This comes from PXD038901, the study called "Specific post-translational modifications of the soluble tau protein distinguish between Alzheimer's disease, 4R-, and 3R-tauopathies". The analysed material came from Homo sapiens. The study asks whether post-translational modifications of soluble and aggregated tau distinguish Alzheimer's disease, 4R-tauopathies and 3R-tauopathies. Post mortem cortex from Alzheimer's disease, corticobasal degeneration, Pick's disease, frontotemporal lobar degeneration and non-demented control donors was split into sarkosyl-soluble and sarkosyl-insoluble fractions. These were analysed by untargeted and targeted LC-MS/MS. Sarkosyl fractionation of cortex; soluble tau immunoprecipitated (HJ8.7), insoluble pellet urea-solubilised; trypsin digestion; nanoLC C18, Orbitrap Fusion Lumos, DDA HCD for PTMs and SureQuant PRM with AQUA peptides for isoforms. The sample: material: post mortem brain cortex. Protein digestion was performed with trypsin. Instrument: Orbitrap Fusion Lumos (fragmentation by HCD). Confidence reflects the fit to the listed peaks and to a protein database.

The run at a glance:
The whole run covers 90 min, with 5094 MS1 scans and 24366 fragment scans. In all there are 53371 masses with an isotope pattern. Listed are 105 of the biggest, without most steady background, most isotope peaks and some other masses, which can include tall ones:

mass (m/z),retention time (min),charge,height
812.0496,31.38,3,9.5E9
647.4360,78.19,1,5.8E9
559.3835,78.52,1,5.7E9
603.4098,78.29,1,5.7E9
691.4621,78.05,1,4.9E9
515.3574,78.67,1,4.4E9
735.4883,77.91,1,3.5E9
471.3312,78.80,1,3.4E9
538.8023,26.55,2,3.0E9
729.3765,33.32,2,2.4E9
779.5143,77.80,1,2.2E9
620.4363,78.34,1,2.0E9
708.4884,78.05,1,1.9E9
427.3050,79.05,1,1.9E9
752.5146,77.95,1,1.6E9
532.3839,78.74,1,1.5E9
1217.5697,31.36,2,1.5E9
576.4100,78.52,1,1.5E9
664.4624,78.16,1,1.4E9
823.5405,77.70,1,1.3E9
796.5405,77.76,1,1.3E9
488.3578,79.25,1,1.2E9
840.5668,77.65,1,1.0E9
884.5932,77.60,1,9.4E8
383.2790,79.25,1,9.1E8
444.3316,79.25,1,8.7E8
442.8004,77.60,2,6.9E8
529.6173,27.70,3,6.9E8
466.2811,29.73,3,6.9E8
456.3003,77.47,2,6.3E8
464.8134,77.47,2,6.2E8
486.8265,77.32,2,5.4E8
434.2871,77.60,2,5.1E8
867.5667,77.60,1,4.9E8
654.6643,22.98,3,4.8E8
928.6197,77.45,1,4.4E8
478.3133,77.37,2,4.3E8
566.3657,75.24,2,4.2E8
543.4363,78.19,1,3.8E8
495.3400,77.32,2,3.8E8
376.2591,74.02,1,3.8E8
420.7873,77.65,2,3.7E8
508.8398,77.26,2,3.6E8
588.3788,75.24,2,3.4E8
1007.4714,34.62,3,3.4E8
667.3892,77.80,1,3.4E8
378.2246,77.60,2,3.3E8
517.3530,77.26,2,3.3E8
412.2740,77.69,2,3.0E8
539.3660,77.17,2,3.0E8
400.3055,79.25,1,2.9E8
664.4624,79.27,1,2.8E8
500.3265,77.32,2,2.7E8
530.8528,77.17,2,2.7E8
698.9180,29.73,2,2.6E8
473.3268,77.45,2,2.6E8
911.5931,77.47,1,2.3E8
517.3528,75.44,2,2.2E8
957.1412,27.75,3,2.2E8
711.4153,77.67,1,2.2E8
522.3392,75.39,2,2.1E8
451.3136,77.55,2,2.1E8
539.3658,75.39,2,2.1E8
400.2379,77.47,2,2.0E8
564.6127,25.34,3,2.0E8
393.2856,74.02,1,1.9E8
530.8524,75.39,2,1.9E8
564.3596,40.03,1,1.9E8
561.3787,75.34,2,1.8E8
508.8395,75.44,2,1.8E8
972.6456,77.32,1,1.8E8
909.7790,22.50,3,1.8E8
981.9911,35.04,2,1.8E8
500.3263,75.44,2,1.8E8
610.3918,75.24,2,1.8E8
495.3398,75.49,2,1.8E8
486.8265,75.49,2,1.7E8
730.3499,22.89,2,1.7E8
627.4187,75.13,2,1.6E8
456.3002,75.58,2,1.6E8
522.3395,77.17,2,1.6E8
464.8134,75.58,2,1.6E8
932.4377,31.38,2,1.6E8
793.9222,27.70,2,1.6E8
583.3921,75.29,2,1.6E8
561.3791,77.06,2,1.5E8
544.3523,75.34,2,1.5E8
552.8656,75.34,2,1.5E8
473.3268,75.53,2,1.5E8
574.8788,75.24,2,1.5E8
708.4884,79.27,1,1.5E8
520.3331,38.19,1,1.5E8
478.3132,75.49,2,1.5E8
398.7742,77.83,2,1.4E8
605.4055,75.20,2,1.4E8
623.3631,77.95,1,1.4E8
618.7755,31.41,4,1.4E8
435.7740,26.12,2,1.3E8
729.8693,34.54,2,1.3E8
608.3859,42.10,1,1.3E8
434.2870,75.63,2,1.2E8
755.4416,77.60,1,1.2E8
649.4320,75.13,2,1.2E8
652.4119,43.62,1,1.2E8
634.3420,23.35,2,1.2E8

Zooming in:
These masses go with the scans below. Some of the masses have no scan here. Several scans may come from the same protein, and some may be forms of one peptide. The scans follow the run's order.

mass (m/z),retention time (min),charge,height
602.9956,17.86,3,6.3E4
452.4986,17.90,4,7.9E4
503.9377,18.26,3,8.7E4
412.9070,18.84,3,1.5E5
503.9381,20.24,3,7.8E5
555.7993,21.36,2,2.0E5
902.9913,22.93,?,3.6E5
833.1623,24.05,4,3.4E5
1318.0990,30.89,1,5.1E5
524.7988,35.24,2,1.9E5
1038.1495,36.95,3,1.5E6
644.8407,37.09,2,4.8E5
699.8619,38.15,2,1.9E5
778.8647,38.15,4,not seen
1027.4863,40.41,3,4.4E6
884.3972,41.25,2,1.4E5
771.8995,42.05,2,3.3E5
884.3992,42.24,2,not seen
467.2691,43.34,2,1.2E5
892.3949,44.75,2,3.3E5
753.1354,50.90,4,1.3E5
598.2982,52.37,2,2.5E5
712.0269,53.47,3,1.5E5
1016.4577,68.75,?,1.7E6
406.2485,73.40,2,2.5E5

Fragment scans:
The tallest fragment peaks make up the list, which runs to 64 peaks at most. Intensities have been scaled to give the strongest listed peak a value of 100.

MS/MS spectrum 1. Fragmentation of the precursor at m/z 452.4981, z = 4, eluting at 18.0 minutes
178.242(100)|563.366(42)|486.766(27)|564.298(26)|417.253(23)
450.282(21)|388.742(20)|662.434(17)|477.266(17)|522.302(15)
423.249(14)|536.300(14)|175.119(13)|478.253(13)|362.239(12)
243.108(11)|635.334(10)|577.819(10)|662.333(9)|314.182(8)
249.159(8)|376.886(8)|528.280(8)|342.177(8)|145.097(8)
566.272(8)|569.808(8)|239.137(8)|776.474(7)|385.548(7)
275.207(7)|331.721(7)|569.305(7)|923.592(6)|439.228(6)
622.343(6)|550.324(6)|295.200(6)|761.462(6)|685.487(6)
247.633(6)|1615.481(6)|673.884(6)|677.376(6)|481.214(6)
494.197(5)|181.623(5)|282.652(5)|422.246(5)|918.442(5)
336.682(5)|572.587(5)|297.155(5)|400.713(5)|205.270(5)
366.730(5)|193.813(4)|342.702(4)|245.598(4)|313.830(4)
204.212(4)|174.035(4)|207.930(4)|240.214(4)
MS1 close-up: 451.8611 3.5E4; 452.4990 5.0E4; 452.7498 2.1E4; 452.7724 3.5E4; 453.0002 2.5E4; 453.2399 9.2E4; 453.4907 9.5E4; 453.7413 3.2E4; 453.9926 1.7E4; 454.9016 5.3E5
Labelled peaks:
| m/z | ion |
|---|---|
| 275.207 | y2 +KK |
| 362.239 | y3 +S |
| 181.623 | y3^2+ |
| 477.266 | y4 +N[Deamidated] |
| 239.137 | y4^2+ |
| 564.298 | y5 +S |
| 282.652 | y5^2+ |
| 635.334 | y6 +A |
| 422.246 | b7^2+ |
| 486.766 | b8^2+ +E |
| 536.300 | b9^2+ +V |
| 622.343 | b11^2+ +TA |
| 478.253 | b8-NH3^2+ |
| 577.819 | b10-H2O^2+ |
Candidate peptides:
1. KLDHLHVEVTASN[Deamidated]SKK (confidence 98%)
Protein: Inter-alpha-trypsin inhibitor heavy chain H5 (ITIH5, Q86UX2)

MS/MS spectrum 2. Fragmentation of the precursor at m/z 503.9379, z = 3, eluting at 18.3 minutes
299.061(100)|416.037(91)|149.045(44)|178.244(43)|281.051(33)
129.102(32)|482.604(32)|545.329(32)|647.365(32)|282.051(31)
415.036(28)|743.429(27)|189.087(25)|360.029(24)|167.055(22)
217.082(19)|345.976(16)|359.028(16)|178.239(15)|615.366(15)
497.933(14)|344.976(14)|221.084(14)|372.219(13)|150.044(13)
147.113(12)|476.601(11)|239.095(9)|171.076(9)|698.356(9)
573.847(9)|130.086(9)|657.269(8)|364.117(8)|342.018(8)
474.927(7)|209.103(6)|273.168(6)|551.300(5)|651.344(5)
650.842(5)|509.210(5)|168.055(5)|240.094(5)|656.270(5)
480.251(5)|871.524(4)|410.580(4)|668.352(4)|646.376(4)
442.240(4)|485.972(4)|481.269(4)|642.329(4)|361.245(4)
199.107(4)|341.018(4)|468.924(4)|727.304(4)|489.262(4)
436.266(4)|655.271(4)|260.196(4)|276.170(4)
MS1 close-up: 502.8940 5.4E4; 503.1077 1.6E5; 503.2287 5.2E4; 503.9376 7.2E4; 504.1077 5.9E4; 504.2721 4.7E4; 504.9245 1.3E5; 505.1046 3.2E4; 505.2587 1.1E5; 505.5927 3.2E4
Labelled peaks:
| m/z | ion |
|---|---|
| 147.113 | y1 +K |
| 260.196 | y2 +L |
| 361.245 | y3 +T |
| 545.329 | y5 +PS |
| 273.168 | y5^2+ |
| 646.376 | y6 +T |
| 743.429 | y7 +P |
| 372.219 | y7^2+ |
| 871.524 | y8 +K |
| 436.266 | y8^2+ |
| 573.847 | y10^2+ +FK |
| 647.365 | y11^2+ +M[Oxidation] |
| 474.927 | y12^3+ +E |
| 217.082 | b2 +SE |
| 364.117 | b3 +M[Oxidation] |
| 129.102 | y1-H2O |
| 130.086 | y1-NH3 |
| 615.366 | y11-CH4SO^2+ |
| 189.087 | a2 |
| 482.604 | parent-CH4SO^3+ |
| 497.933 | parent-H2O^3+ |
| 551.300 | internal M[Oxidation]FKK |
Candidate peptides:
1. SEM[Oxidation]FKKPTPSTLK (confidence 99%)
Protein: Collagen alpha-1(IV) chain (COL4A1, P02462)

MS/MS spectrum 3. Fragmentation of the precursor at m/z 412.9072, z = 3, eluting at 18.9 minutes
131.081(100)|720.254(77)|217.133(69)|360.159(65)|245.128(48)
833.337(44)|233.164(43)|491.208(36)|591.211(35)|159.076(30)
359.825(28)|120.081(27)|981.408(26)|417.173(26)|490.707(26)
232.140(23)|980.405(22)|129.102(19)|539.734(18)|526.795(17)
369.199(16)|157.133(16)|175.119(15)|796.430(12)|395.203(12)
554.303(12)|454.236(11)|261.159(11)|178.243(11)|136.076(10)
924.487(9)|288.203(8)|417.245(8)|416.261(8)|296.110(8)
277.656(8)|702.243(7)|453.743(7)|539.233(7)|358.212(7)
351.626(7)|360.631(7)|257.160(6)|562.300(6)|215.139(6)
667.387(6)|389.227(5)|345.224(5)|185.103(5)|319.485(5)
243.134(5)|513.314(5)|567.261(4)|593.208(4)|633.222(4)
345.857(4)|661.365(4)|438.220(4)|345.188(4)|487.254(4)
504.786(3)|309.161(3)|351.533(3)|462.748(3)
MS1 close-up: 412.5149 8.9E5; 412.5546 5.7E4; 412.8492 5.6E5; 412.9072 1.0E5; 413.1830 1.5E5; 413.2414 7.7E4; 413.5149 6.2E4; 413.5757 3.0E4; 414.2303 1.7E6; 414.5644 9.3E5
Labelled peaks:
| m/z | ion |
|---|---|
| 175.119 | y1 +R |
| 288.203 | y2 +L |
| 417.245 | y3 +E |
| 554.303 | y4 +H |
| 277.656 | y4^2+ |
| 667.387 | y5 +I |
| 796.430 | y6 +E |
| 924.487 | y7 +Q |
| 462.748 | y7^2+ |
| 526.795 | y8^2+ +K |
| 351.533 | y8^3+ |
| 389.227 | y9^3+ +L |
| 453.743 | y7-H2O^2+ |
| 454.236 | y7-NH3^2+ |
| 157.133 | a2 |
Candidate peptides:
1. ALKQEIHELR (confidence 90%)
Protein: Epidermal growth factor-like protein 8 (EGFL8, Q99944)

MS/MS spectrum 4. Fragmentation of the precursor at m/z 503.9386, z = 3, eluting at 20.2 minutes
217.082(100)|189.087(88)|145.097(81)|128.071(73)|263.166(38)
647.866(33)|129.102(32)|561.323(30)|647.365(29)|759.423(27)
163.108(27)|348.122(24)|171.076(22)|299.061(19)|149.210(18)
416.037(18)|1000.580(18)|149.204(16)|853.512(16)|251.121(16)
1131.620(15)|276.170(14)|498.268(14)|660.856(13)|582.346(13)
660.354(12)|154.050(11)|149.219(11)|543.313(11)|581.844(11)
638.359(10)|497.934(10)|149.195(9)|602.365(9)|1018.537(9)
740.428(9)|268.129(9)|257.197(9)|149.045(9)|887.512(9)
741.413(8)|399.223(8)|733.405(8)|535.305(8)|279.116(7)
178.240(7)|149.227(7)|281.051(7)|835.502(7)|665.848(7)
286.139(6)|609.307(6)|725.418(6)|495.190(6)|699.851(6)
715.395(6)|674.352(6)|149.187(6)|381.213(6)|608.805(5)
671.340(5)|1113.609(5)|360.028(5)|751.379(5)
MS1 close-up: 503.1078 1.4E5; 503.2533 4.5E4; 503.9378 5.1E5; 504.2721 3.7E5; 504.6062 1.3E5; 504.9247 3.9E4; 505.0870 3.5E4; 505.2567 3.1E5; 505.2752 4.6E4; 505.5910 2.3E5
Labelled peaks: none made
Candidate peptides: no peptide assigned

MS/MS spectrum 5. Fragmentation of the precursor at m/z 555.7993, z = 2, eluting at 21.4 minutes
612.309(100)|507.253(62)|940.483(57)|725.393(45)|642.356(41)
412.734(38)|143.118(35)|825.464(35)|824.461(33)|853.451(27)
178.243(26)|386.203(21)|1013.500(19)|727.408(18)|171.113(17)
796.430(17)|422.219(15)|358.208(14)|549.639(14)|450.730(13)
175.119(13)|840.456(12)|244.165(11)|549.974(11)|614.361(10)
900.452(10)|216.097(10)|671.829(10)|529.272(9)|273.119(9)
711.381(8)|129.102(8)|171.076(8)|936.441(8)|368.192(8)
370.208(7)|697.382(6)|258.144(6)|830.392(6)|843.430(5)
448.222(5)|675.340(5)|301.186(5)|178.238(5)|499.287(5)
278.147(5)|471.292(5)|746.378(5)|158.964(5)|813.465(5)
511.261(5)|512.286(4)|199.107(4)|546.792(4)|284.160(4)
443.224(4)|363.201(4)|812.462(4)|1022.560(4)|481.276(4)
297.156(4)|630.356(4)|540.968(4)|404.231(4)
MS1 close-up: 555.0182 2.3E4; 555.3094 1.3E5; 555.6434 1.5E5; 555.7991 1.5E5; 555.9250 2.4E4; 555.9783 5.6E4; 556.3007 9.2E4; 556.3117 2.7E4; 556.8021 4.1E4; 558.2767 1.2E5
Labelled peaks:
| m/z | ion |
|---|---|
| 175.119 | y1 +R |
| 612.309 | y6 |
| 725.393 | y7 +I |
| 363.201 | y7^2+ |
| 796.430 | y8 +A |
| 853.451 | y9 +G |
| 940.483 | y10 +S |
| 171.113 | b2 +GI |
| 258.144 | b3 +S |
| 386.203 | b5 +GA |
| 499.287 | b6 +I |
| 297.156 | b4-H2O |
| 368.192 | b5-H2O |
| 481.276 | b6-H2O |
| 143.118 | a2 |
| 358.208 | a5 |
| 471.292 | a6 |
| 546.792 | parent-H2O^2+ |
| 216.097 | internal SGA |
| 284.160 | internal IGP[Oxidation] |
Candidate peptides:
1. GISGAIGP[Oxidation]P[Oxidation]GPR (confidence 35%)
2. GISGAIGPP[Oxidation]GP[Oxidation]R (confidence 35%)
3. something else (confidence 30%)
Positional isomers that this scan does not fully resolve.
Protein: Collagen alpha-1(XII) chain (COL12A1, Q99715), if the peptide is right

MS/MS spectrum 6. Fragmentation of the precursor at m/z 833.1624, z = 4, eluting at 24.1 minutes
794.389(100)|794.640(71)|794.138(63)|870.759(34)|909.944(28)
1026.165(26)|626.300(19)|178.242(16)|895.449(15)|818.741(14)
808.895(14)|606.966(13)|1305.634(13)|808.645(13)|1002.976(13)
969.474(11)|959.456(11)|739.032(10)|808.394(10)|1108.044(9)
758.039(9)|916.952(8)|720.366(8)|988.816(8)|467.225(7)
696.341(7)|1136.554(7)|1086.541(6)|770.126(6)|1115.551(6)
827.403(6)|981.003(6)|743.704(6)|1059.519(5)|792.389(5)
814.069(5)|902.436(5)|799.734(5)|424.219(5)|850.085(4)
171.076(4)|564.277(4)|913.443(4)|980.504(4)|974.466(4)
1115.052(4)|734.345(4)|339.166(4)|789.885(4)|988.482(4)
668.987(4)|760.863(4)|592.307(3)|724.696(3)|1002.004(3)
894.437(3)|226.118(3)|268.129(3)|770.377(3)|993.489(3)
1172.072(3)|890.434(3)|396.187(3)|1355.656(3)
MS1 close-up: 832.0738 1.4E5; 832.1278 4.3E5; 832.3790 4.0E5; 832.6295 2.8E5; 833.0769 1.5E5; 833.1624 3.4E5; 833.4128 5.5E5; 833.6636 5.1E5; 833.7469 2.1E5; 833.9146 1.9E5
Labelled peaks:
| m/z | ion |
|---|---|
| 626.300 | y6 |
| 696.341 | y14^2+ |
| 760.863 | y15^2+ +E |
| 909.944 | y18^2+ +P[Oxidation]GK |
| 606.966 | y18^3+ |
| 974.466 | y19^2+ +E |
| 1002.976 | y20^2+ +G |
| 668.987 | y20^3+ |
| 1059.519 | y21^2+ +L |
| 1108.044 | y22^2+ +P |
| 739.032 | y22^3+ |
| 1136.554 | y23^2+ +G |
| 758.039 | y23^3+ |
| 1172.072 | y24^2+ +A |
| 814.069 | y25^3+ +P |
| 1305.634 | y27^2+ +P[Oxidation]G |
| 870.759 | y27^3+ |
| 894.437 | y28^3+ +A |
| 913.443 | y29^3+ +G |
| 969.474 | y31^3+ +PA |
| 988.482 | y32^3+ +G |
| 1026.165 | y33^3+ +P[Oxidation] |
| 794.138 | y34^4+ +P |
| 808.394 | y35^4+ +G |
| 424.219 | b5 |
| 592.307 | b7 +PA |
| 720.366 | b9 +GA |
| 890.434 | b11 +P[Oxidation]G |
| 1115.551 | b14 +PAG |
| 226.118 | internal GPA |
| 268.129 | internal GPP[Oxidation] |
| 339.166 | internal P[Oxidation]GPA |
| 396.187 | internal P[Oxidation]GPAG |
| 467.225 | internal P[Oxidation]GPAGA |
| 794.389 | y34^4+ 13C |
| 794.640 | y34^4+ 13C2 |
| 808.645 | y35^4+ 13C |
| 808.895 | y35^4+ 13C2 |
| 988.816 | y32^3+ 13C |
Candidate peptides:
1. VGPP[Oxidation]GPAGAP[Oxidation]GPAGPLGEP[Oxidation]GKEGPP[Oxidation]GLRGDP[Oxidation]GSHGR (confidence 35%)
2. something else (confidence 65%)
Protein: Collagen alpha-2(V) chain (COL5A2, P05997), if the peptide is right

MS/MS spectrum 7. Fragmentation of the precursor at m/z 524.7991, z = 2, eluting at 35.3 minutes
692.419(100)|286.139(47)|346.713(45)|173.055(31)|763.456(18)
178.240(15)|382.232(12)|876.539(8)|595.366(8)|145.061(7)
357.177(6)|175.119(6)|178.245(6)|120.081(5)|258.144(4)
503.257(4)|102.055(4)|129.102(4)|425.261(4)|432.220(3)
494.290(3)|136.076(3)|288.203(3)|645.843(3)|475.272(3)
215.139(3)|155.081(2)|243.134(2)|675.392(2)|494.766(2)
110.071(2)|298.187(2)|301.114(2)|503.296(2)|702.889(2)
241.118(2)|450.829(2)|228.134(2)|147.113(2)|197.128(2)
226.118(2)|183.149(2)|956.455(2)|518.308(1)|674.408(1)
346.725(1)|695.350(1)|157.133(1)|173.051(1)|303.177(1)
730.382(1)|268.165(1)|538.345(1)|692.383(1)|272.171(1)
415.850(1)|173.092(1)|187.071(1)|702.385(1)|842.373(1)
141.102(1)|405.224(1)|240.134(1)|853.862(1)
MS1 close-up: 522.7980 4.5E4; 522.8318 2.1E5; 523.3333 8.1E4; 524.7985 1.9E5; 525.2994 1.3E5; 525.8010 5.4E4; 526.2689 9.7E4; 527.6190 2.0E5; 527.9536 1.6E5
Labelled peaks:
| m/z | ion |
|---|---|
| 175.119 | y1 +R |
| 288.203 | y2 +L |
| 425.261 | y3 +H |
| 538.345 | y4 +L |
| 595.366 | y5 +G |
| 298.187 | y5^2+ |
| 692.419 | y6 +P |
| 346.713 | y6^2+ |
| 763.456 | y7 +A |
| 382.232 | y7^2+ |
| 876.539 | y8 +L |
| 173.055 | b1 +[Carbamyl]-E |
| 286.139 | b2 +L |
| 357.177 | b3 +A |
| 675.392 | y6-NH3 |
| 145.061 | a1 |
| 258.144 | a2 |
| 155.081 | internal PG |
| 226.118 | internal APG |
| 268.165 | internal PGL |
| 405.224 | internal PGLH |
| 518.308 | internal PGLHL |
| 102.055 | Imm-E |
| 110.071 | Imm-H |
Candidate peptides:
1. [Carbamyl]-ELAPGLHLR (confidence 90%)
Protein: Tubulointerstitial nephritis antigen-like (TINAGL1, Q9GZM7)

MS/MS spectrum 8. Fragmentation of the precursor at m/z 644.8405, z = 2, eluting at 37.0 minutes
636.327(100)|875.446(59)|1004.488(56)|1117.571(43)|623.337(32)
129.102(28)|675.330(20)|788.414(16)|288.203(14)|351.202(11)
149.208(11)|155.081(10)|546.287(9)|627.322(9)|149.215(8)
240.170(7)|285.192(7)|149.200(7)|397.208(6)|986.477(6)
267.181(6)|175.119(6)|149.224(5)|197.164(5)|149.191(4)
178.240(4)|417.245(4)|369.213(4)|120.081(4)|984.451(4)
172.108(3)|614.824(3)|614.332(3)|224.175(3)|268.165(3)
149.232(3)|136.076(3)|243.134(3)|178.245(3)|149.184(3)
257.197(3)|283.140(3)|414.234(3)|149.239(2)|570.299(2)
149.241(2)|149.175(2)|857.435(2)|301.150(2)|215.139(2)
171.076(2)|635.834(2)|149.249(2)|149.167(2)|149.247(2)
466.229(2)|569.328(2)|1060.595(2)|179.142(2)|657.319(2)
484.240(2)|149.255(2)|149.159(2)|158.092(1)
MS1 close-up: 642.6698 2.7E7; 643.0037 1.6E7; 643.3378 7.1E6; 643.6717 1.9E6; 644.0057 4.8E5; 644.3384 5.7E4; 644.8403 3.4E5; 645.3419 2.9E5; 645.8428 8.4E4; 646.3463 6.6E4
Labelled peaks:
| m/z | ion |
|---|---|
| 175.119 | y1 +R |
| 288.203 | y2 +I |
| 417.245 | y3 +E |
| 546.287 | y4 +E |
| 675.330 | y5 +E |
| 788.414 | y6 +L |
| 875.446 | y7 +S |
| 1004.488 | y8 +E |
| 1117.571 | y9 +I |
| 172.108 | b1 +[Carbamyl]-K |
| 285.192 | b2 +I |
| 414.234 | b3 +E |
| 158.092 | y1-NH3 |
| 657.319 | y5-H2O |
| 857.435 | y7-H2O |
| 986.477 | y8-H2O |
| 267.181 | b2-H2O |
| 268.165 | b2-NH3 |
| 397.208 | b3-NH3 |
| 484.240 | b4-NH3 |
| 984.451 | b8-NH3 |
| 257.197 | a2 |
| 635.834 | parent-H2O^2+ |
| 636.327 | parent-NH3^2+ |
| 215.139 | internal IE-CO |
| 243.134 | internal IE |
Candidate peptides:
1. [Carbamyl]-KIESLEEEIR (confidence 90%)
Protein: Glial fibrillary acidic protein (GFAP, P14136)

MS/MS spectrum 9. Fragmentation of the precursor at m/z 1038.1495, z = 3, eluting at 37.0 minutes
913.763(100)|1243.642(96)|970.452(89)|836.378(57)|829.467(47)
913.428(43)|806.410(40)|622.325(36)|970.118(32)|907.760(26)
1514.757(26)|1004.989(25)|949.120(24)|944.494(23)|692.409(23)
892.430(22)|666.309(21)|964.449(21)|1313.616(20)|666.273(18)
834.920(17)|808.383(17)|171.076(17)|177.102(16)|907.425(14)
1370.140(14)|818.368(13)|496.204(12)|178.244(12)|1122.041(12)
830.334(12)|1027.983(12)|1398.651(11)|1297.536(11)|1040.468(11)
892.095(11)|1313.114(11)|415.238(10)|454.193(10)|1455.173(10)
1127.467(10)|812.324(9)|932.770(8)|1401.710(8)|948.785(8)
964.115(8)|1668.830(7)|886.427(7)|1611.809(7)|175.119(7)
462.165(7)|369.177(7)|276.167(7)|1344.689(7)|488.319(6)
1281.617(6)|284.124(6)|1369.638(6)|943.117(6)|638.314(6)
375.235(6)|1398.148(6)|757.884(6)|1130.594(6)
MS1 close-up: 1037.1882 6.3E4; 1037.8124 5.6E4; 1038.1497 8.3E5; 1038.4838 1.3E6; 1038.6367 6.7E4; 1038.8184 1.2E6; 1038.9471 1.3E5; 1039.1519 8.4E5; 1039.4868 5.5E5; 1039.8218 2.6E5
Labelled peaks:
| m/z | ion |
|---|---|
| 175.119 | y1 +R |
| 276.167 | y2 +T |
| 375.235 | y3 +V |
| 488.319 | y4 +L |
| 692.409 | y6 +GF |
| 829.467 | y7 +H |
| 415.238 | y7^2+ |
| 944.494 | y8 +D |
| 1130.594 | y10 +SV |
| 1243.642 | y11 +P[Oxidation] |
| 622.325 | y11^2+ |
| 1344.689 | y12 +T |
| 1401.710 | y13 +G |
| 1514.757 | y14 +P[Oxidation] |
| 757.884 | y14^2+ |
| 1611.809 | y15 +P |
| 806.410 | y15^2+ |
| 1668.830 | y16 +G |
| 834.920 | y16^2+ |
| 1122.041 | y22^2+ |
| 1313.114 | y26^2+ |
| 1369.638 | y27^2+ +P[Oxidation] |
| 1398.148 | y28^2+ +G |
| 970.118 | y29^3+ +P[Oxidation] |
| 1040.468 | b11 |
| 1027.983 | y20-H2O^2+ |
| 177.102 | a2 |
| 284.124 | internal P[Oxidation]GP[Oxidation] |
| 369.177 | internal PP[Oxidation]GT |
| 454.193 | internal P[Oxidation]GP[Oxidation]P[Oxidation]G |
| 462.165 | internal P[Oxidation]GSM[Oxidation]G |
| 496.204 | internal P[Oxidation]P[Oxidation]GPD |
| 970.452 | y29^3+ 13C |
| 1313.616 | y26^2+ 13C |
| 1370.140 | y27^2+ 13C |
| 1398.651 | y28^2+ 13C |
Candidate peptides:
1. GFP[Oxidation]GP[Oxidation]P[Oxidation]GPDGLP[Oxidation]GSM[Oxidation]GPP[Oxidation]GTP[Oxidation]SVDHGFLVTR (confidence 60%)
2. GFP[Oxidation]GPP[Oxidation]GP[Oxidation]DGLP[Oxidation]GSM[Oxidation]GPP[Oxidation]GTP[Oxidation]SVDHGFLVTR (confidence 10%)
3. something else (confidence 30%)
Positional isomers that this scan does not fully resolve.
Protein: Collagen alpha-1(IV) chain (COL4A1, P02462), if the peptide is right

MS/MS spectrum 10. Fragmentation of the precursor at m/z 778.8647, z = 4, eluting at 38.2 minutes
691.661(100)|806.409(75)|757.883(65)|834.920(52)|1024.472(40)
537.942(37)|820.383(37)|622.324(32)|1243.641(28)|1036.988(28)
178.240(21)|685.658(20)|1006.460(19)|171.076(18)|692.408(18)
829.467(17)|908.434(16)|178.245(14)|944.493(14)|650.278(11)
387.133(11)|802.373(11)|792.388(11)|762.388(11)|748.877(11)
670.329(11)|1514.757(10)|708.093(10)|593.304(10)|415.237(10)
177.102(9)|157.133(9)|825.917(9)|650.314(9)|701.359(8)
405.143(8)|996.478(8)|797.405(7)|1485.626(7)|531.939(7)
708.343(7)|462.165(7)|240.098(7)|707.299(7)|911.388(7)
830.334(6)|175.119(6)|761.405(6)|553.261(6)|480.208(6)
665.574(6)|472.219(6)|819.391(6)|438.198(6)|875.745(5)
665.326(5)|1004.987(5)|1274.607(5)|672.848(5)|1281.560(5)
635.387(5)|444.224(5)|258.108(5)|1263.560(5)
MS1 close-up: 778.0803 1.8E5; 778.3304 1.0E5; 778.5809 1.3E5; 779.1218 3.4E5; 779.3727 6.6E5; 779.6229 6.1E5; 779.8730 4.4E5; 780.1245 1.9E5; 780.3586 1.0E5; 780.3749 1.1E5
Labelled peaks:
| m/z | ion |
|---|---|
| 175.119 | y1 +R |
| 635.387 | y5 |
| 692.408 | y6 +G |
| 829.467 | y7 +H |
| 415.237 | y7^2+ |
| 944.493 | y8 +D |
| 1243.641 | y11 +P[Oxidation]SV |
| 622.324 | y11^2+ |
| 672.848 | y12^2+ +T |
| 701.359 | y13^2+ +G |
| 1514.757 | y14 +P[Oxidation] |
| 757.883 | y14^2+ |
| 806.409 | y15^2+ +P |
| 537.942 | y15^3+ |
| 834.920 | y16^2+ +G |
| 908.434 | y17^2+ +M[Oxidation] |
| 1036.988 | y20^2+ +P[Oxidation]GS |
| 691.661 | y20^3+ |
| 472.219 | b5 |
| 748.877 | y14-H2O^2+ |
| 797.405 | y15-H2O^2+ |
| 825.917 | y16-H2O^2+ |
| 1004.987 | y20-CH4SO^2+ |
| 177.102 | a2 |
| 444.224 | a5 |
| 171.076 | internal P[Oxidation]G |
| 240.098 | internal P[Oxidation]GS-H2O |
| 258.108 | internal P[Oxidation]GS |
| 405.143 | internal P[Oxidation]GSM[Oxidation] |
| 438.198 | internal P[Oxidation]GPP[Oxidation]G |
| 462.165 | internal P[Oxidation]GSM[Oxidation]G |
Candidate peptides:
1. GFP[Oxidation]GPP[Oxidation]GP[Oxidation]DGLP[Oxidation]GSM[Oxidation]GPP[Oxidation]GTP[Oxidation]SVDHGFLVTR (confidence 25%)
2. GFP[Oxidation]GP[Oxidation]P[Oxidation]GPDGLP[Oxidation]GSM[Oxidation]GPP[Oxidation]GTP[Oxidation]SVDHGFLVTR (confidence 5%)
3. something else (confidence 70%)
Positional isomers that this scan does not fully resolve.
Protein: Collagen alpha-1(IV) chain (COL4A1, P02462), if the peptide is right

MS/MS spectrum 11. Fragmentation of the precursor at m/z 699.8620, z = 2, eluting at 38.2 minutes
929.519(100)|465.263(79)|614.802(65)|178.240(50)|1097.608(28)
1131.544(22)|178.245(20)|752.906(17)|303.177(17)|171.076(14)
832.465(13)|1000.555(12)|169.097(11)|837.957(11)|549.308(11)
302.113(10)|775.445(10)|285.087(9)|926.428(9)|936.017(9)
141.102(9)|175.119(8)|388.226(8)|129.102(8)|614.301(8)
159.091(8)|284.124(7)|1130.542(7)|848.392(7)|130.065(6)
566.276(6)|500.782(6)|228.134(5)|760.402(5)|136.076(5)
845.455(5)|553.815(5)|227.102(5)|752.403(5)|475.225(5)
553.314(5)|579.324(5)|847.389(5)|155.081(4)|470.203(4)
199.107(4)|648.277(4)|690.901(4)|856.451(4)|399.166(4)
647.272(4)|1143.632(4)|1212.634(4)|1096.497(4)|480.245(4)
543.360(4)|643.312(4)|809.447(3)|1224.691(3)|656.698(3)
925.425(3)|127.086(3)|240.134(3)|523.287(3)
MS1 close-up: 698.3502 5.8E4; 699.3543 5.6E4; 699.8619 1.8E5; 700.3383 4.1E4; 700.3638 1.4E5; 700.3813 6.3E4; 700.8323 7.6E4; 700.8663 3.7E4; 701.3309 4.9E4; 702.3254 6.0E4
Labelled peaks:
| m/z | ion |
|---|---|
| 175.119 | y1 +R |
| 579.324 | y4 +LQY |
| 775.445 | y6 +PV |
| 388.226 | y6^2+ |
| 832.465 | y7 +G |
| 929.519 | y8 +P |
| 465.263 | y8^2+ |
| 1000.555 | y9 +A |
| 500.782 | y9^2+ |
| 1097.608 | y10 +P |
| 549.308 | y10^2+ |
| 1212.634 | y11 +D |
| 302.113 | b2 +WD |
| 399.166 | b3 +P |
| 470.203 | b4 +A |
| 127.086 | internal PG-CO |
| 141.102 | internal PA-CO |
| 155.081 | internal PG |
| 169.097 | internal PA |
| 284.124 | internal DPA |
| 136.076 | Imm-Y |
| 159.091 | Imm-W |
Candidate peptides:
1. WDPAPGPVLQYR (confidence 98%)
Protein: Collagen alpha-1(XII) chain (COL12A1, Q99715)

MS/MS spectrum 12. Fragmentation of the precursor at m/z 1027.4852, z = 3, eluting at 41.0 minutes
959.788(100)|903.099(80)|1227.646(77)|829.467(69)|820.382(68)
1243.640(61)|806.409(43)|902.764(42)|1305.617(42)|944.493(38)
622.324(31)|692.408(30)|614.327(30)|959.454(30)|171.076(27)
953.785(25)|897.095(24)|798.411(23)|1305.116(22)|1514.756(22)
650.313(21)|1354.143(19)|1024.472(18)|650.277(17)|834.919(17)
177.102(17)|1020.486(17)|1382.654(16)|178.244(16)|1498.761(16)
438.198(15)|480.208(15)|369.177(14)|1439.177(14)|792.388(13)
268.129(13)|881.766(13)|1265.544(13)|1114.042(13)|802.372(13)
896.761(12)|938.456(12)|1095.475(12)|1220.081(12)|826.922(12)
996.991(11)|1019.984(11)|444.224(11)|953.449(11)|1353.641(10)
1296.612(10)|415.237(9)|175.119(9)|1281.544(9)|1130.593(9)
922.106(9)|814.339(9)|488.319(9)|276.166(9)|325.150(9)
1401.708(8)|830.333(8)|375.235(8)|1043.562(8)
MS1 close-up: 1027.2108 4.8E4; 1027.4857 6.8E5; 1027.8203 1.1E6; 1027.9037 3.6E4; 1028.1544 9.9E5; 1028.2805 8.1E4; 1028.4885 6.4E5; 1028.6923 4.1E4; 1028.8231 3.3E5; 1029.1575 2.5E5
Labelled peaks:
| m/z | ion |
|---|---|
| 175.119 | y1 +R |
| 276.166 | y2 +T |
| 375.235 | y3 +V |
| 488.319 | y4 +L |
| 692.408 | y6 +GF |
| 829.467 | y7 +H |
| 415.237 | y7^2+ |
| 944.493 | y8 +D |
| 1043.562 | y9 +V |
| 1130.593 | y10 +S |
| 1243.640 | y11 +P[Oxidation] |
| 622.324 | y11^2+ |
| 1401.708 | y13 +GT |
| 1514.756 | y14 +P[Oxidation] |
| 806.409 | y15^2+ +P |
| 834.919 | y16^2+ +G |
| 1114.042 | y22^2+ |
| 1220.081 | y24^2+ +PD |
| 1305.116 | y26^2+ +P[Oxidation]G |
| 1353.641 | y27^2+ +P |
| 959.454 | y29^3+ +P[Oxidation]G |
| 1024.472 | b11 |
| 1019.984 | y20-H2O^2+ |
| 1020.486 | y20-NH3^2+ |
| 1296.612 | y26-NH3^2+ |
| 177.102 | a2 |
| 268.129 | internal P[Oxidation]GP |
| 325.150 | internal GPP[Oxidation]G |
| 369.177 | internal PP[Oxidation]GT |
| 438.198 | internal P[Oxidation]GPP[Oxidation]G |
| 480.208 | internal PP[Oxidation]GPD |
| 1305.617 | y26^2+ 13C |
| 1354.143 | y27^2+ 13C |
Candidate peptides:
1. GFP[Oxidation]GPP[Oxidation]GPDGLP[Oxidation]GSMGPP[Oxidation]GTP[Oxidation]SVDHGFLVTR (confidence 55%)
2. GFP[Oxidation]GPP[Oxidation]GPDGLP[Oxidation]GSMGP[Oxidation]P[Oxidation]GTPSVDHGFLVTR (confidence 5%)
3. GFP[Oxidation]GPP[Oxidation]GPDGLP[Oxidation]GSM[Oxidation]GPP[Oxidation]GTPSVDHGFLVTR (confidence 5%)
4. something else (confidence 35%)
Positional isomers that this scan does not fully resolve.
Protein: Collagen alpha-1(IV) chain (COL4A1, P02462), if the peptide is right

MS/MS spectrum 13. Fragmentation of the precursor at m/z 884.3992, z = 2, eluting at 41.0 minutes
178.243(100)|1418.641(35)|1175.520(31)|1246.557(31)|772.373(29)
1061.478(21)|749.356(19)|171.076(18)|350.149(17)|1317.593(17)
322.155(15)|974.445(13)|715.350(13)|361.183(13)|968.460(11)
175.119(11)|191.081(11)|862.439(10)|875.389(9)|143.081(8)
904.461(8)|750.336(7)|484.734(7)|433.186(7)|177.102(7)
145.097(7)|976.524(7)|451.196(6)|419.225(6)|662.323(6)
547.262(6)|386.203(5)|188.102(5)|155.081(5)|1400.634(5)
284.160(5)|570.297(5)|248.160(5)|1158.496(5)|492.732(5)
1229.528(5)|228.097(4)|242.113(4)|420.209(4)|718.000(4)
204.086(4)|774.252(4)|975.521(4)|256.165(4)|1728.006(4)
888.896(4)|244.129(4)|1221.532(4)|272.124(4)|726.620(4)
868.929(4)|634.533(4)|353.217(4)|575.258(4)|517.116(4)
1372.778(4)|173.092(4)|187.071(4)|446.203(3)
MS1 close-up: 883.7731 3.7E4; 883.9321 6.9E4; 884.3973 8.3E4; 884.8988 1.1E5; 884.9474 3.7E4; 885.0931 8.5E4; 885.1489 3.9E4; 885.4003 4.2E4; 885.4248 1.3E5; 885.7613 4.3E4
Labelled peaks:
| m/z | ion |
|---|---|
| 175.119 | y1 +R |
| 361.183 | y3 +GE |
| 547.262 | y4 +W |
| 715.350 | y6 +PA |
| 772.373 | y7 +G |
| 974.445 | y8 +W[Oxidation] |
| 1061.478 | y9 +S |
| 1175.520 | y10 +N |
| 1246.557 | y11 +A |
| 1317.593 | y12 +A |
| 1418.641 | y13 +T |
| 350.149 | b2 +YW |
| 451.196 | b3 +T |
| 1221.532 | b11 |
| 1158.496 | y10-NH3 |
| 1229.528 | y11-NH3 |
| 1400.634 | y13-H2O |
| 433.186 | b3-H2O |
| 575.258 | b5-H2O |
| 322.155 | a2 |
| 875.389 | parent-H2O^2+ |
| 143.081 | internal AA |
| 145.097 | internal TA-CO |
| 155.081 | internal GP |
| 173.092 | internal TA |
| 187.071 | internal GE |
| 244.129 | internal TAA |
Candidate peptides:
1. YWTAANSW[Oxidation]GPAWGER (confidence 90%)
Protein: Tubulointerstitial nephritis antigen-like (TINAGL1, Q9GZM7)

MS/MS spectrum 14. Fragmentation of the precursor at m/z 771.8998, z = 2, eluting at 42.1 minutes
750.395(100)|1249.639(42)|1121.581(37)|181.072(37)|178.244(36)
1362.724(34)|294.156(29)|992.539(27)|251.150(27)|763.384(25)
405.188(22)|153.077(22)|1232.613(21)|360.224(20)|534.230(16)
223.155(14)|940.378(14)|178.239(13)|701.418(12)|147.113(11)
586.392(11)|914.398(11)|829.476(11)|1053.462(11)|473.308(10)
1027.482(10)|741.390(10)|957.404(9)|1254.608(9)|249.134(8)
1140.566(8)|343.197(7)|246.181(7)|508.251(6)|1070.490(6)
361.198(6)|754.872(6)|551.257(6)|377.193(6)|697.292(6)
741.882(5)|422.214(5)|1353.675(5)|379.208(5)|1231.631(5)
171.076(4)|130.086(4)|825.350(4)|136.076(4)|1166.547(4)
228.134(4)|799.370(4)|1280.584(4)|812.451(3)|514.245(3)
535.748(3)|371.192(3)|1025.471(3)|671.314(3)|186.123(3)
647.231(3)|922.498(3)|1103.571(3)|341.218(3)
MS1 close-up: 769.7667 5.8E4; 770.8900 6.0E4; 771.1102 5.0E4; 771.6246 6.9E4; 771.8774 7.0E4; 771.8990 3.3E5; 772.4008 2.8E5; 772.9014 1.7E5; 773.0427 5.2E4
Labelled peaks:
| m/z | ion |
|---|---|
| 147.113 | y1 +K |
| 246.181 | y2 +V |
| 360.224 | y3 +N |
| 473.308 | y4 +L |
| 586.392 | y5 +L |
| 701.418 | y6 +D |
| 829.476 | y7 +Q |
| 992.539 | y8 +Y |
| 1121.581 | y9 +E |
| 1249.639 | y10 +Q |
| 1362.724 | y11 +L |
| 181.072 | b1 +[Carbamyl]-H |
| 294.156 | b2 +L |
| 422.214 | b3 +Q |
| 551.257 | b4 +E |
| 957.404 | b7 +YQD |
| 1070.490 | b8 +L |
| 535.748 | b8^2+ |
| 130.086 | y1-NH3 |
| 343.197 | y3-NH3 |
| 812.451 | y7-NH3 |
| 1103.571 | y9-H2O |
| 1231.631 | y10-H2O |
| 1232.613 | y10-NH3 |
| 405.188 | b3-NH3 |
| 534.230 | b4-NH3 |
| 697.292 | b5-NH3 |
| 825.350 | b6-NH3 |
| 940.378 | b7-NH3 |
| 1053.462 | b8-NH3 |
| 1166.547 | b9-NH3 |
| 1280.584 | b10-NH3 |
| 153.077 | a1 |
| 763.384 | parent-NH3^2+ |
| 228.134 | internal LN |
| 341.218 | internal LLN |
| 371.192 | internal LQE |
| 136.076 | Imm-Y |
Candidate peptides:
1. [Carbamyl]-HLQEYQDLLNVK (confidence 85%)
2. something else (confidence 15%)
Protein: Glial fibrillary acidic protein (GFAP, P14136)

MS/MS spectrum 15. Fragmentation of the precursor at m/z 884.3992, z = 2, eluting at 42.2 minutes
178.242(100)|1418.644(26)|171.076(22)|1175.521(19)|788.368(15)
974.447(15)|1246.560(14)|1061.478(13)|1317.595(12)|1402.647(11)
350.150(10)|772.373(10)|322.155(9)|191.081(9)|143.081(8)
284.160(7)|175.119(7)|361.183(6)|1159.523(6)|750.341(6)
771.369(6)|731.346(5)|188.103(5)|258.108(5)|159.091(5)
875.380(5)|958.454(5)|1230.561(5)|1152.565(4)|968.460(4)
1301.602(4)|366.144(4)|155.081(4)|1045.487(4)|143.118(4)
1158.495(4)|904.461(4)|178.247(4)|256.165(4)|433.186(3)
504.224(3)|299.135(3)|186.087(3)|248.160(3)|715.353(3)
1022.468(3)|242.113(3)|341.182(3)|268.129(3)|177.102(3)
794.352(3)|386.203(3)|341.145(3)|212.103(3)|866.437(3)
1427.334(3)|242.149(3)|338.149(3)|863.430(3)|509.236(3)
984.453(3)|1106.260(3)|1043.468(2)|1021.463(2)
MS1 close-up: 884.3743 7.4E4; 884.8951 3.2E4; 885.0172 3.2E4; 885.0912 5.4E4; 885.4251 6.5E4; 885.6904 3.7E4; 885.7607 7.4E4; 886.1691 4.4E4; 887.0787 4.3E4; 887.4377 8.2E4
The same precursor as scan 13. A modification may sit on another residue here, which would move the fragments between the two sites. Shared peaks include scan 13's y1, y3, y8, y9, y10, y11, y12 and y13.
Labelled peaks:
| m/z | ion |
|---|---|
| 175.119 | y1 +R |
| 361.183 | y3 +GE |
| 731.346 | y6 +P[Oxidation]AW |
| 788.368 | y7 +G |
| 974.447 | y8 +W |
| 1061.478 | y9 +S |
| 1175.521 | y10 +N |
| 1246.560 | y11 +A |
| 1317.595 | y12 +A |
| 1418.644 | y13 +T |
| 350.150 | b2 +YW |
| 794.352 | b7 |
| 1043.468 | y9-H2O |
| 1158.495 | y10-NH3 |
| 433.186 | b3-H2O |
| 504.224 | b4-H2O |
| 322.155 | a2 |
| 242.113 | internal GP[Oxidation]A |
| 159.091 | Imm-W |
Candidate peptides:
1. YWTAANSWGP[Oxidation]AWGER (confidence 50%)
2. YWTAANSWGPAW[Oxidation]GER (confidence 20%)
3. something else (confidence 30%)
Positional isomers that this scan does not fully resolve.
Protein: Tubulointerstitial nephritis antigen-like (TINAGL1, Q9GZM7), if the peptide is right

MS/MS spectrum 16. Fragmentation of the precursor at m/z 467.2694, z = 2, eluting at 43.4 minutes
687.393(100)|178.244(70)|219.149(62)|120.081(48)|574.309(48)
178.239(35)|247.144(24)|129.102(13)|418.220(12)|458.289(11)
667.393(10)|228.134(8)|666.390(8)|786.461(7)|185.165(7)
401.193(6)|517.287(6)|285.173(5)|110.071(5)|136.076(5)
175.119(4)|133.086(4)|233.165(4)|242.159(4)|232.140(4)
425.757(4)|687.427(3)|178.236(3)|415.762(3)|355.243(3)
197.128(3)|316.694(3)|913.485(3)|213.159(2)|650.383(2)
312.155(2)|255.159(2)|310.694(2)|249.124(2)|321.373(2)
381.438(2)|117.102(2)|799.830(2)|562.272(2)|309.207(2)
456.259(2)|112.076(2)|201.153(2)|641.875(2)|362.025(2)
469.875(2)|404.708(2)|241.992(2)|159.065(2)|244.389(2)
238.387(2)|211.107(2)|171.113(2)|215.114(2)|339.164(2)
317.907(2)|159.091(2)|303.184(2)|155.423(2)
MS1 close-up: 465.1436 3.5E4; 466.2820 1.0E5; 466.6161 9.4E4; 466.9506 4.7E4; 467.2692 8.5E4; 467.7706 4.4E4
Labelled peaks:
| m/z | ion |
|---|---|
| 175.119 | y1 +R |
| 232.140 | y2 +G |
| 418.220 | y3 +W |
| 517.287 | y4 +V |
| 574.309 | y5 +G |
| 687.393 | y6 +L |
| 786.461 | y7 +V |
| 247.144 | b2 +FV |
| 215.114 | y2-NH3 |
| 401.193 | y3-NH3 |
| 219.149 | a2 |
| 171.113 | internal LG |
| 185.165 | internal VL-CO |
| 213.159 | internal VL |
| 456.259 | internal LGVW |
| 120.081 | Imm-F |
| 159.091 | Imm-W |
Candidate peptides:
1. FVLGVWGR (confidence 99%)
Protein: Tubulointerstitial nephritis antigen-like (TINAGL1, Q9GZM7)

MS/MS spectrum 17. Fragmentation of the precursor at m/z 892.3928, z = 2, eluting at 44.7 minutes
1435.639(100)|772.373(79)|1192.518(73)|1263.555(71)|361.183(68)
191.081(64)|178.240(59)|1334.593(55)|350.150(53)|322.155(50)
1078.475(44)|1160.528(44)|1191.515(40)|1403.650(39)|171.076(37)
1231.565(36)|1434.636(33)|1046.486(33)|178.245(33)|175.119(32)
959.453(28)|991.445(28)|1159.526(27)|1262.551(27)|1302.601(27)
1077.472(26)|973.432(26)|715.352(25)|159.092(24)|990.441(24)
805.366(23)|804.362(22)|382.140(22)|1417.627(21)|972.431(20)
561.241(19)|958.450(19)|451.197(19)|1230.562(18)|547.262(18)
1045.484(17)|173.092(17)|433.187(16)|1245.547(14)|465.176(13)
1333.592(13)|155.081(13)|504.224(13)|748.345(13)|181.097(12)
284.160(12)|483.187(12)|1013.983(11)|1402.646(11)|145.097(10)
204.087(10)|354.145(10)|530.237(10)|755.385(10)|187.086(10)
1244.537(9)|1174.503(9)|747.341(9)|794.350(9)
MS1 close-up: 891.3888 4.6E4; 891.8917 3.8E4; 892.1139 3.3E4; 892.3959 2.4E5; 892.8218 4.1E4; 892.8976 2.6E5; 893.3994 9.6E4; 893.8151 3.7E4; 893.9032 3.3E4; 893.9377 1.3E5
Compared with scan 13, this peptide measures about 15.99 Da heavier. Shared peaks include scan 13's b2, b3, y1, y3, y4, y6 and y7. Shifted by that mass: scan 13's y8 to 990.441, y9 to 1077.472, y10 to 1191.515, y11 to 1262.551, y12 to 1333.592.
Labelled peaks:
| m/z | ion |
|---|---|
| 175.119 | y1 +R |
| 361.183 | y3 +GE |
| 547.262 | y4 +W |
| 715.352 | y6 +PA |
| 772.373 | y7 +G |
| 990.441 | y8 +W[Dioxidation] |
| 1077.472 | y9 +S |
| 1191.515 | y10 +N |
| 1262.551 | y11 +A |
| 1333.592 | y12 +A |
| 1434.636 | y13 +T |
| 350.150 | b2 +YW |
| 451.197 | b3 +T |
| 794.350 | b7 |
| 530.237 | y4-NH3 |
| 972.431 | y8-H2O |
| 1244.537 | y11-H2O |
| 433.187 | b3-H2O |
| 504.224 | b4-H2O |
| 322.155 | a2 |
| 159.092 | Imm-W |
| 991.445 | y8 13C |
Candidate peptides:
1. YWTAANSW[Dioxidation]GPAWGER (confidence 90%)
Protein: Tubulointerstitial nephritis antigen-like (TINAGL1, Q9GZM7)

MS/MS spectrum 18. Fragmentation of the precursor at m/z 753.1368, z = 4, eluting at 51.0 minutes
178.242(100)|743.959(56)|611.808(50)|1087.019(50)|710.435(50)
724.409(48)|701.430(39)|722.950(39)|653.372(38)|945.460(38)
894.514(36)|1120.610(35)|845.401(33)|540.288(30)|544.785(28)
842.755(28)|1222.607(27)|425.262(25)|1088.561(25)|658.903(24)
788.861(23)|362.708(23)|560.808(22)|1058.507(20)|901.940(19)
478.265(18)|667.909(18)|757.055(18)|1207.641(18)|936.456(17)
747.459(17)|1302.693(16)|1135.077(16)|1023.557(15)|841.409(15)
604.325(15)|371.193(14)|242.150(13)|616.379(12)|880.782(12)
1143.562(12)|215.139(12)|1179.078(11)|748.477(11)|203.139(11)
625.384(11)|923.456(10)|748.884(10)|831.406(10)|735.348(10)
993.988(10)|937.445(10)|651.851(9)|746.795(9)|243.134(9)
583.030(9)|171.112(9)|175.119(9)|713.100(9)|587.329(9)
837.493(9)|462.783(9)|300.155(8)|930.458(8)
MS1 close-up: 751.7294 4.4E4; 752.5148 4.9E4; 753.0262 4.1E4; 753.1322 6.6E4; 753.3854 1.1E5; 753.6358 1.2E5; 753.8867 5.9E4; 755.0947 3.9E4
Labelled peaks:
| m/z | ion |
|---|---|
| 175.119 | y1 +R |
| 425.262 | y3 +HI |
| 540.288 | y4 +D |
| 653.372 | y5 +I |
| 724.409 | y6 +A |
| 362.708 | y6^2+ |
| 837.493 | y7 +L |
| 894.514 | y8 +G |
| 1023.557 | y9 +E |
| 1120.610 | y10 +P |
| 560.808 | y10^2+ |
| 1207.641 | y11 +S |
| 604.325 | y11^2+ |
| 1135.077 | y21^2+ |
| 757.055 | y21^3+ |
| 842.755 | y24^3+ +GAE |
| 923.456 | y26^3+ +EL |
| 242.150 | b3 +AGL |
| 371.193 | b4 +E |
| 748.884 | parent-NH3^4+ |
| 300.155 | internal GLE |
Candidate peptides:
1. AGLELGAEPETIVNSGLISPEGLAIDHIR, carrying a calcium ion in place of two protons (+37.947 Da) at an undetermined site (confidence 90%)
Protein: Nidogen-2 (NID2, Q14112)

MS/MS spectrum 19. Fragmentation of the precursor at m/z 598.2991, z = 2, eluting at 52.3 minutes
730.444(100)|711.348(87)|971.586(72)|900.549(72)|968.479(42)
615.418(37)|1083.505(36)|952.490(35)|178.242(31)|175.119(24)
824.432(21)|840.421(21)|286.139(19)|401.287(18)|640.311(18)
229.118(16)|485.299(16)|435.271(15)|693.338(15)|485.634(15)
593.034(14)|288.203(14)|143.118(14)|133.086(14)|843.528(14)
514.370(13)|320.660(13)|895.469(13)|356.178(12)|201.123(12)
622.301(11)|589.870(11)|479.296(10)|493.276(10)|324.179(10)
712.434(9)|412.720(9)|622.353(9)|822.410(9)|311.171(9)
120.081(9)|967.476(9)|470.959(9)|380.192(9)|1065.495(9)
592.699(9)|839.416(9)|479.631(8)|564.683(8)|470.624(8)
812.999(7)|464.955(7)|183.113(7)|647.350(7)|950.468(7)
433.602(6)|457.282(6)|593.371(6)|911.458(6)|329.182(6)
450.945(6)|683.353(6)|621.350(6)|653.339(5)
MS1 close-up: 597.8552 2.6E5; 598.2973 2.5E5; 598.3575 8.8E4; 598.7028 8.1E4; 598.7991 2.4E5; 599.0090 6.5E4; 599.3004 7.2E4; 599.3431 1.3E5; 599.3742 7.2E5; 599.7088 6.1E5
Labelled peaks:
| m/z | ion |
|---|---|
| 175.119 | y1 +R |
| 288.203 | y2 +L |
| 435.271 | y3 +F |
| 621.350 | y4 +W |
| 839.416 | y5 +W[Dioxidation] |
| 967.476 | y7 +GA |
| 229.118 | b2 +LD |
| 286.139 | b3 +G |
| 201.123 | a2 |
| 120.081 | Imm-F |
Candidate peptides:
1. LDGAW[Dioxidation]WFLR (confidence 20%)
2. LDGAWW[Dioxidation]FLR (confidence 20%)
3. something else (confidence 60%)
Positional isomers that this scan does not fully resolve.
Protein: Tubulointerstitial nephritis antigen-like (TINAGL1, Q9GZM7), if the peptide is right

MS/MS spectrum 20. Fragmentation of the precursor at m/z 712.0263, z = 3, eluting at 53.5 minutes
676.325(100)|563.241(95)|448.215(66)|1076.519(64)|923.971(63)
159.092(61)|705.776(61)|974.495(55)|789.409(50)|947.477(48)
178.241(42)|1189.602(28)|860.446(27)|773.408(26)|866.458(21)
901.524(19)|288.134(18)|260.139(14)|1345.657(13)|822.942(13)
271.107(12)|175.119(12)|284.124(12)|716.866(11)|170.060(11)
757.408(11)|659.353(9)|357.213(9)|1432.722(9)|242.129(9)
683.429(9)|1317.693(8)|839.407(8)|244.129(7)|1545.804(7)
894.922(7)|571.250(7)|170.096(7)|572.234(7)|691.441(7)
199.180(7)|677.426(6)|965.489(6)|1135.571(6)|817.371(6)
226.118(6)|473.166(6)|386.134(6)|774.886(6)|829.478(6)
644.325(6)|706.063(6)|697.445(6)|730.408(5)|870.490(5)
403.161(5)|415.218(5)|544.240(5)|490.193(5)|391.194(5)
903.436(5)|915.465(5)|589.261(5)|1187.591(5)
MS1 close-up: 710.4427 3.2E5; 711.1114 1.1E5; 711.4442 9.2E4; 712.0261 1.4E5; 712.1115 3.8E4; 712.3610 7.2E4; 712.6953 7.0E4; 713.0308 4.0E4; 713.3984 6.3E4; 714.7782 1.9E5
Labelled peaks:
| m/z | ion |
|---|---|
| 175.119 | y1 +R |
| 391.194 | y3 +SE |
| 448.215 | y4 +G |
| 563.241 | y5 +D |
| 676.325 | y6 +L |
| 789.409 | y7 +L |
| 860.446 | y8 +A |
| 947.477 | y9 +S |
| 1076.519 | y10 +E |
| 1189.602 | y11 +I |
| 1317.693 | y12 +K |
| 659.353 | y12^2+ |
| 1432.722 | y13 +D |
| 716.866 | y13^2+ |
| 1545.804 | y14 +L |
| 773.408 | y14^2+ |
| 822.942 | y15^2+ +V |
| 866.458 | y16^2+ +S |
| 923.971 | y17^2+ +D |
| 974.495 | y18^2+ +T |
| 288.134 | b2 +WT |
| 403.161 | b3 +D |
| 490.193 | b4 +S |
| 589.261 | b5 +V |
| 817.371 | b7 +LD |
| 1187.591 | b10 +KIE |
| 1345.657 | b12 +SA |
| 915.465 | y17-NH3^2+ |
| 965.489 | y18-H2O^2+ |
| 571.250 | b5-H2O |
| 260.139 | a2 |
| 244.129 | internal DK |
| 357.213 | internal LDK |
| 415.218 | internal DSVL |
| 159.092 | Imm-W |
Candidate peptides:
1. WTDSVLDKIESALLDGSER (confidence 99%)
Protein: Nidogen-2 (NID2, Q14112)

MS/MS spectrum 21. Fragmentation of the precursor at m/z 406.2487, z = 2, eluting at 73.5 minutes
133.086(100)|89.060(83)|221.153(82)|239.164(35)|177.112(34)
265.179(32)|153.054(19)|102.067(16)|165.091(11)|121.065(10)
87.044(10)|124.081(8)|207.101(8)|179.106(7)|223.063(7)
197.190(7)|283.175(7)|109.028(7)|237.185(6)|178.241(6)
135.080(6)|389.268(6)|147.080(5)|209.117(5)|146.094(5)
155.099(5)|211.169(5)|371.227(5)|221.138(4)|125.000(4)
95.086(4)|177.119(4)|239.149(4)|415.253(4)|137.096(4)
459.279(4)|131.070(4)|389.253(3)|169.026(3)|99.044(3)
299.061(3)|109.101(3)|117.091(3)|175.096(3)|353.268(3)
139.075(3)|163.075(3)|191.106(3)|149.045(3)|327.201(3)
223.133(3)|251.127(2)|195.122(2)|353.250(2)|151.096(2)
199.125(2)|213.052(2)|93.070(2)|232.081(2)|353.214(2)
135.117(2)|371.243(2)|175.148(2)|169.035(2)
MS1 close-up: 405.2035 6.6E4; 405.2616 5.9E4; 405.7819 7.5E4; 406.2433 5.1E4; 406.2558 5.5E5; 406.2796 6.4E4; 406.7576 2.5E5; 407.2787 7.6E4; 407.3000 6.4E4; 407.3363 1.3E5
Labelled peaks: none made
Candidate peptides: unidentified

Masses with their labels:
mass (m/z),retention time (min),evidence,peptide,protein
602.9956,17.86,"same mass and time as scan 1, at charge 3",KLDHLHVEVTASN[Deamidated]SKK,ITIH5
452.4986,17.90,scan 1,KLDHLHVEVTASN[Deamidated]SKK,ITIH5
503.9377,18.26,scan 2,SEM[Oxidation]FKKPTPSTLK,COL4A1
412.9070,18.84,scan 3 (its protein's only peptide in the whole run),ALKQEIHELR,EGFL8 (rests on one peptide)
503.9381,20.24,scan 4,unlabelled,-
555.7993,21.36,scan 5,GISGAIGP[Oxidation]P[Oxidation]GPR (only a guess),"COL12A1, if the peptide is right"
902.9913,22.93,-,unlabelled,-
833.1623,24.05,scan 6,VGPP[Oxidation]GPAGAP[Oxidation]GPAGPLGEP[Oxidation]GKEGPP[Oxidation]GLRGDP[Oxidation]GSHGR (only a guess),"COL5A2, if the peptide is right"
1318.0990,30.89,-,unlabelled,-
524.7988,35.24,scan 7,[Carbamyl]-ELAPGLHLR,TINAGL1
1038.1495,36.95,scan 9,GFP[Oxidation]GP[Oxidation]P[Oxidation]GPDGLP[Oxidation]GSM[Oxidation]GPP[Oxidation]GTP[Oxidation]SVDHGFLVTR (uncertain),"COL4A1, if the peptide is right"
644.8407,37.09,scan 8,[Carbamyl]-KIESLEEEIR,GFAP
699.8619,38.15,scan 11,WDPAPGPVLQYR,COL12A1
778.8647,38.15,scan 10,GFP[Oxidation]GPP[Oxidation]GP[Oxidation]DGLP[Oxidation]GSM[Oxidation]GPP[Oxidation]GTP[Oxidation]SVDHGFLVTR (only a guess),"COL4A1, if the peptide is right"
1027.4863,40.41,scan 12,GFP[Oxidation]GPP[Oxidation]GPDGLP[Oxidation]GSMGPP[Oxidation]GTP[Oxidation]SVDHGFLVTR (uncertain),"COL4A1, if the peptide is right"
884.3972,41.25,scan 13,YWTAANSW[Oxidation]GPAWGER,TINAGL1
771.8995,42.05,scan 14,[Carbamyl]-HLQEYQDLLNVK,GFAP
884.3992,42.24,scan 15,YWTAANSWGP[Oxidation]AWGER (uncertain),"TINAGL1, if the peptide is right"
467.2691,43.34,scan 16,FVLGVWGR,TINAGL1
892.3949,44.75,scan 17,YWTAANSW[Dioxidation]GPAWGER,TINAGL1
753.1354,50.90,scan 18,"AGLELGAEPETIVNSGLISPEGLAIDHIR plus a calcium ion in place of two protons (+37.947 Da), site not determined",NID2
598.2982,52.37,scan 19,LDGAW[Dioxidation]WFLR (only a guess),"TINAGL1, if the peptide is right"
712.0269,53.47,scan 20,WTDSVLDKIESALLDGSER,NID2
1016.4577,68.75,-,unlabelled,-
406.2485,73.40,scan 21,unlabelled,-

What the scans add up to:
- Scans 7, 13, 16 and 17: 3 peptides of Tubulointerstitial nephritis antigen-like (TINAGL1, Q9GZM7). These scans cover residues 30-38, 420-434 and 451-458 of its 467 residues. Scans 15 and 19 may belong here too.
- Scans 8 and 14: 2 peptides of Glial fibrillary acidic protein (GFAP, P14136). These scans cover residues 189-198 and 345-356 of its 432 residues.
- Scans 18 and 20: 2 peptides of Nidogen-2 (NID2, Q14112). These scans cover residues 1169-1197 and 1202-1220 of its 1375 residues.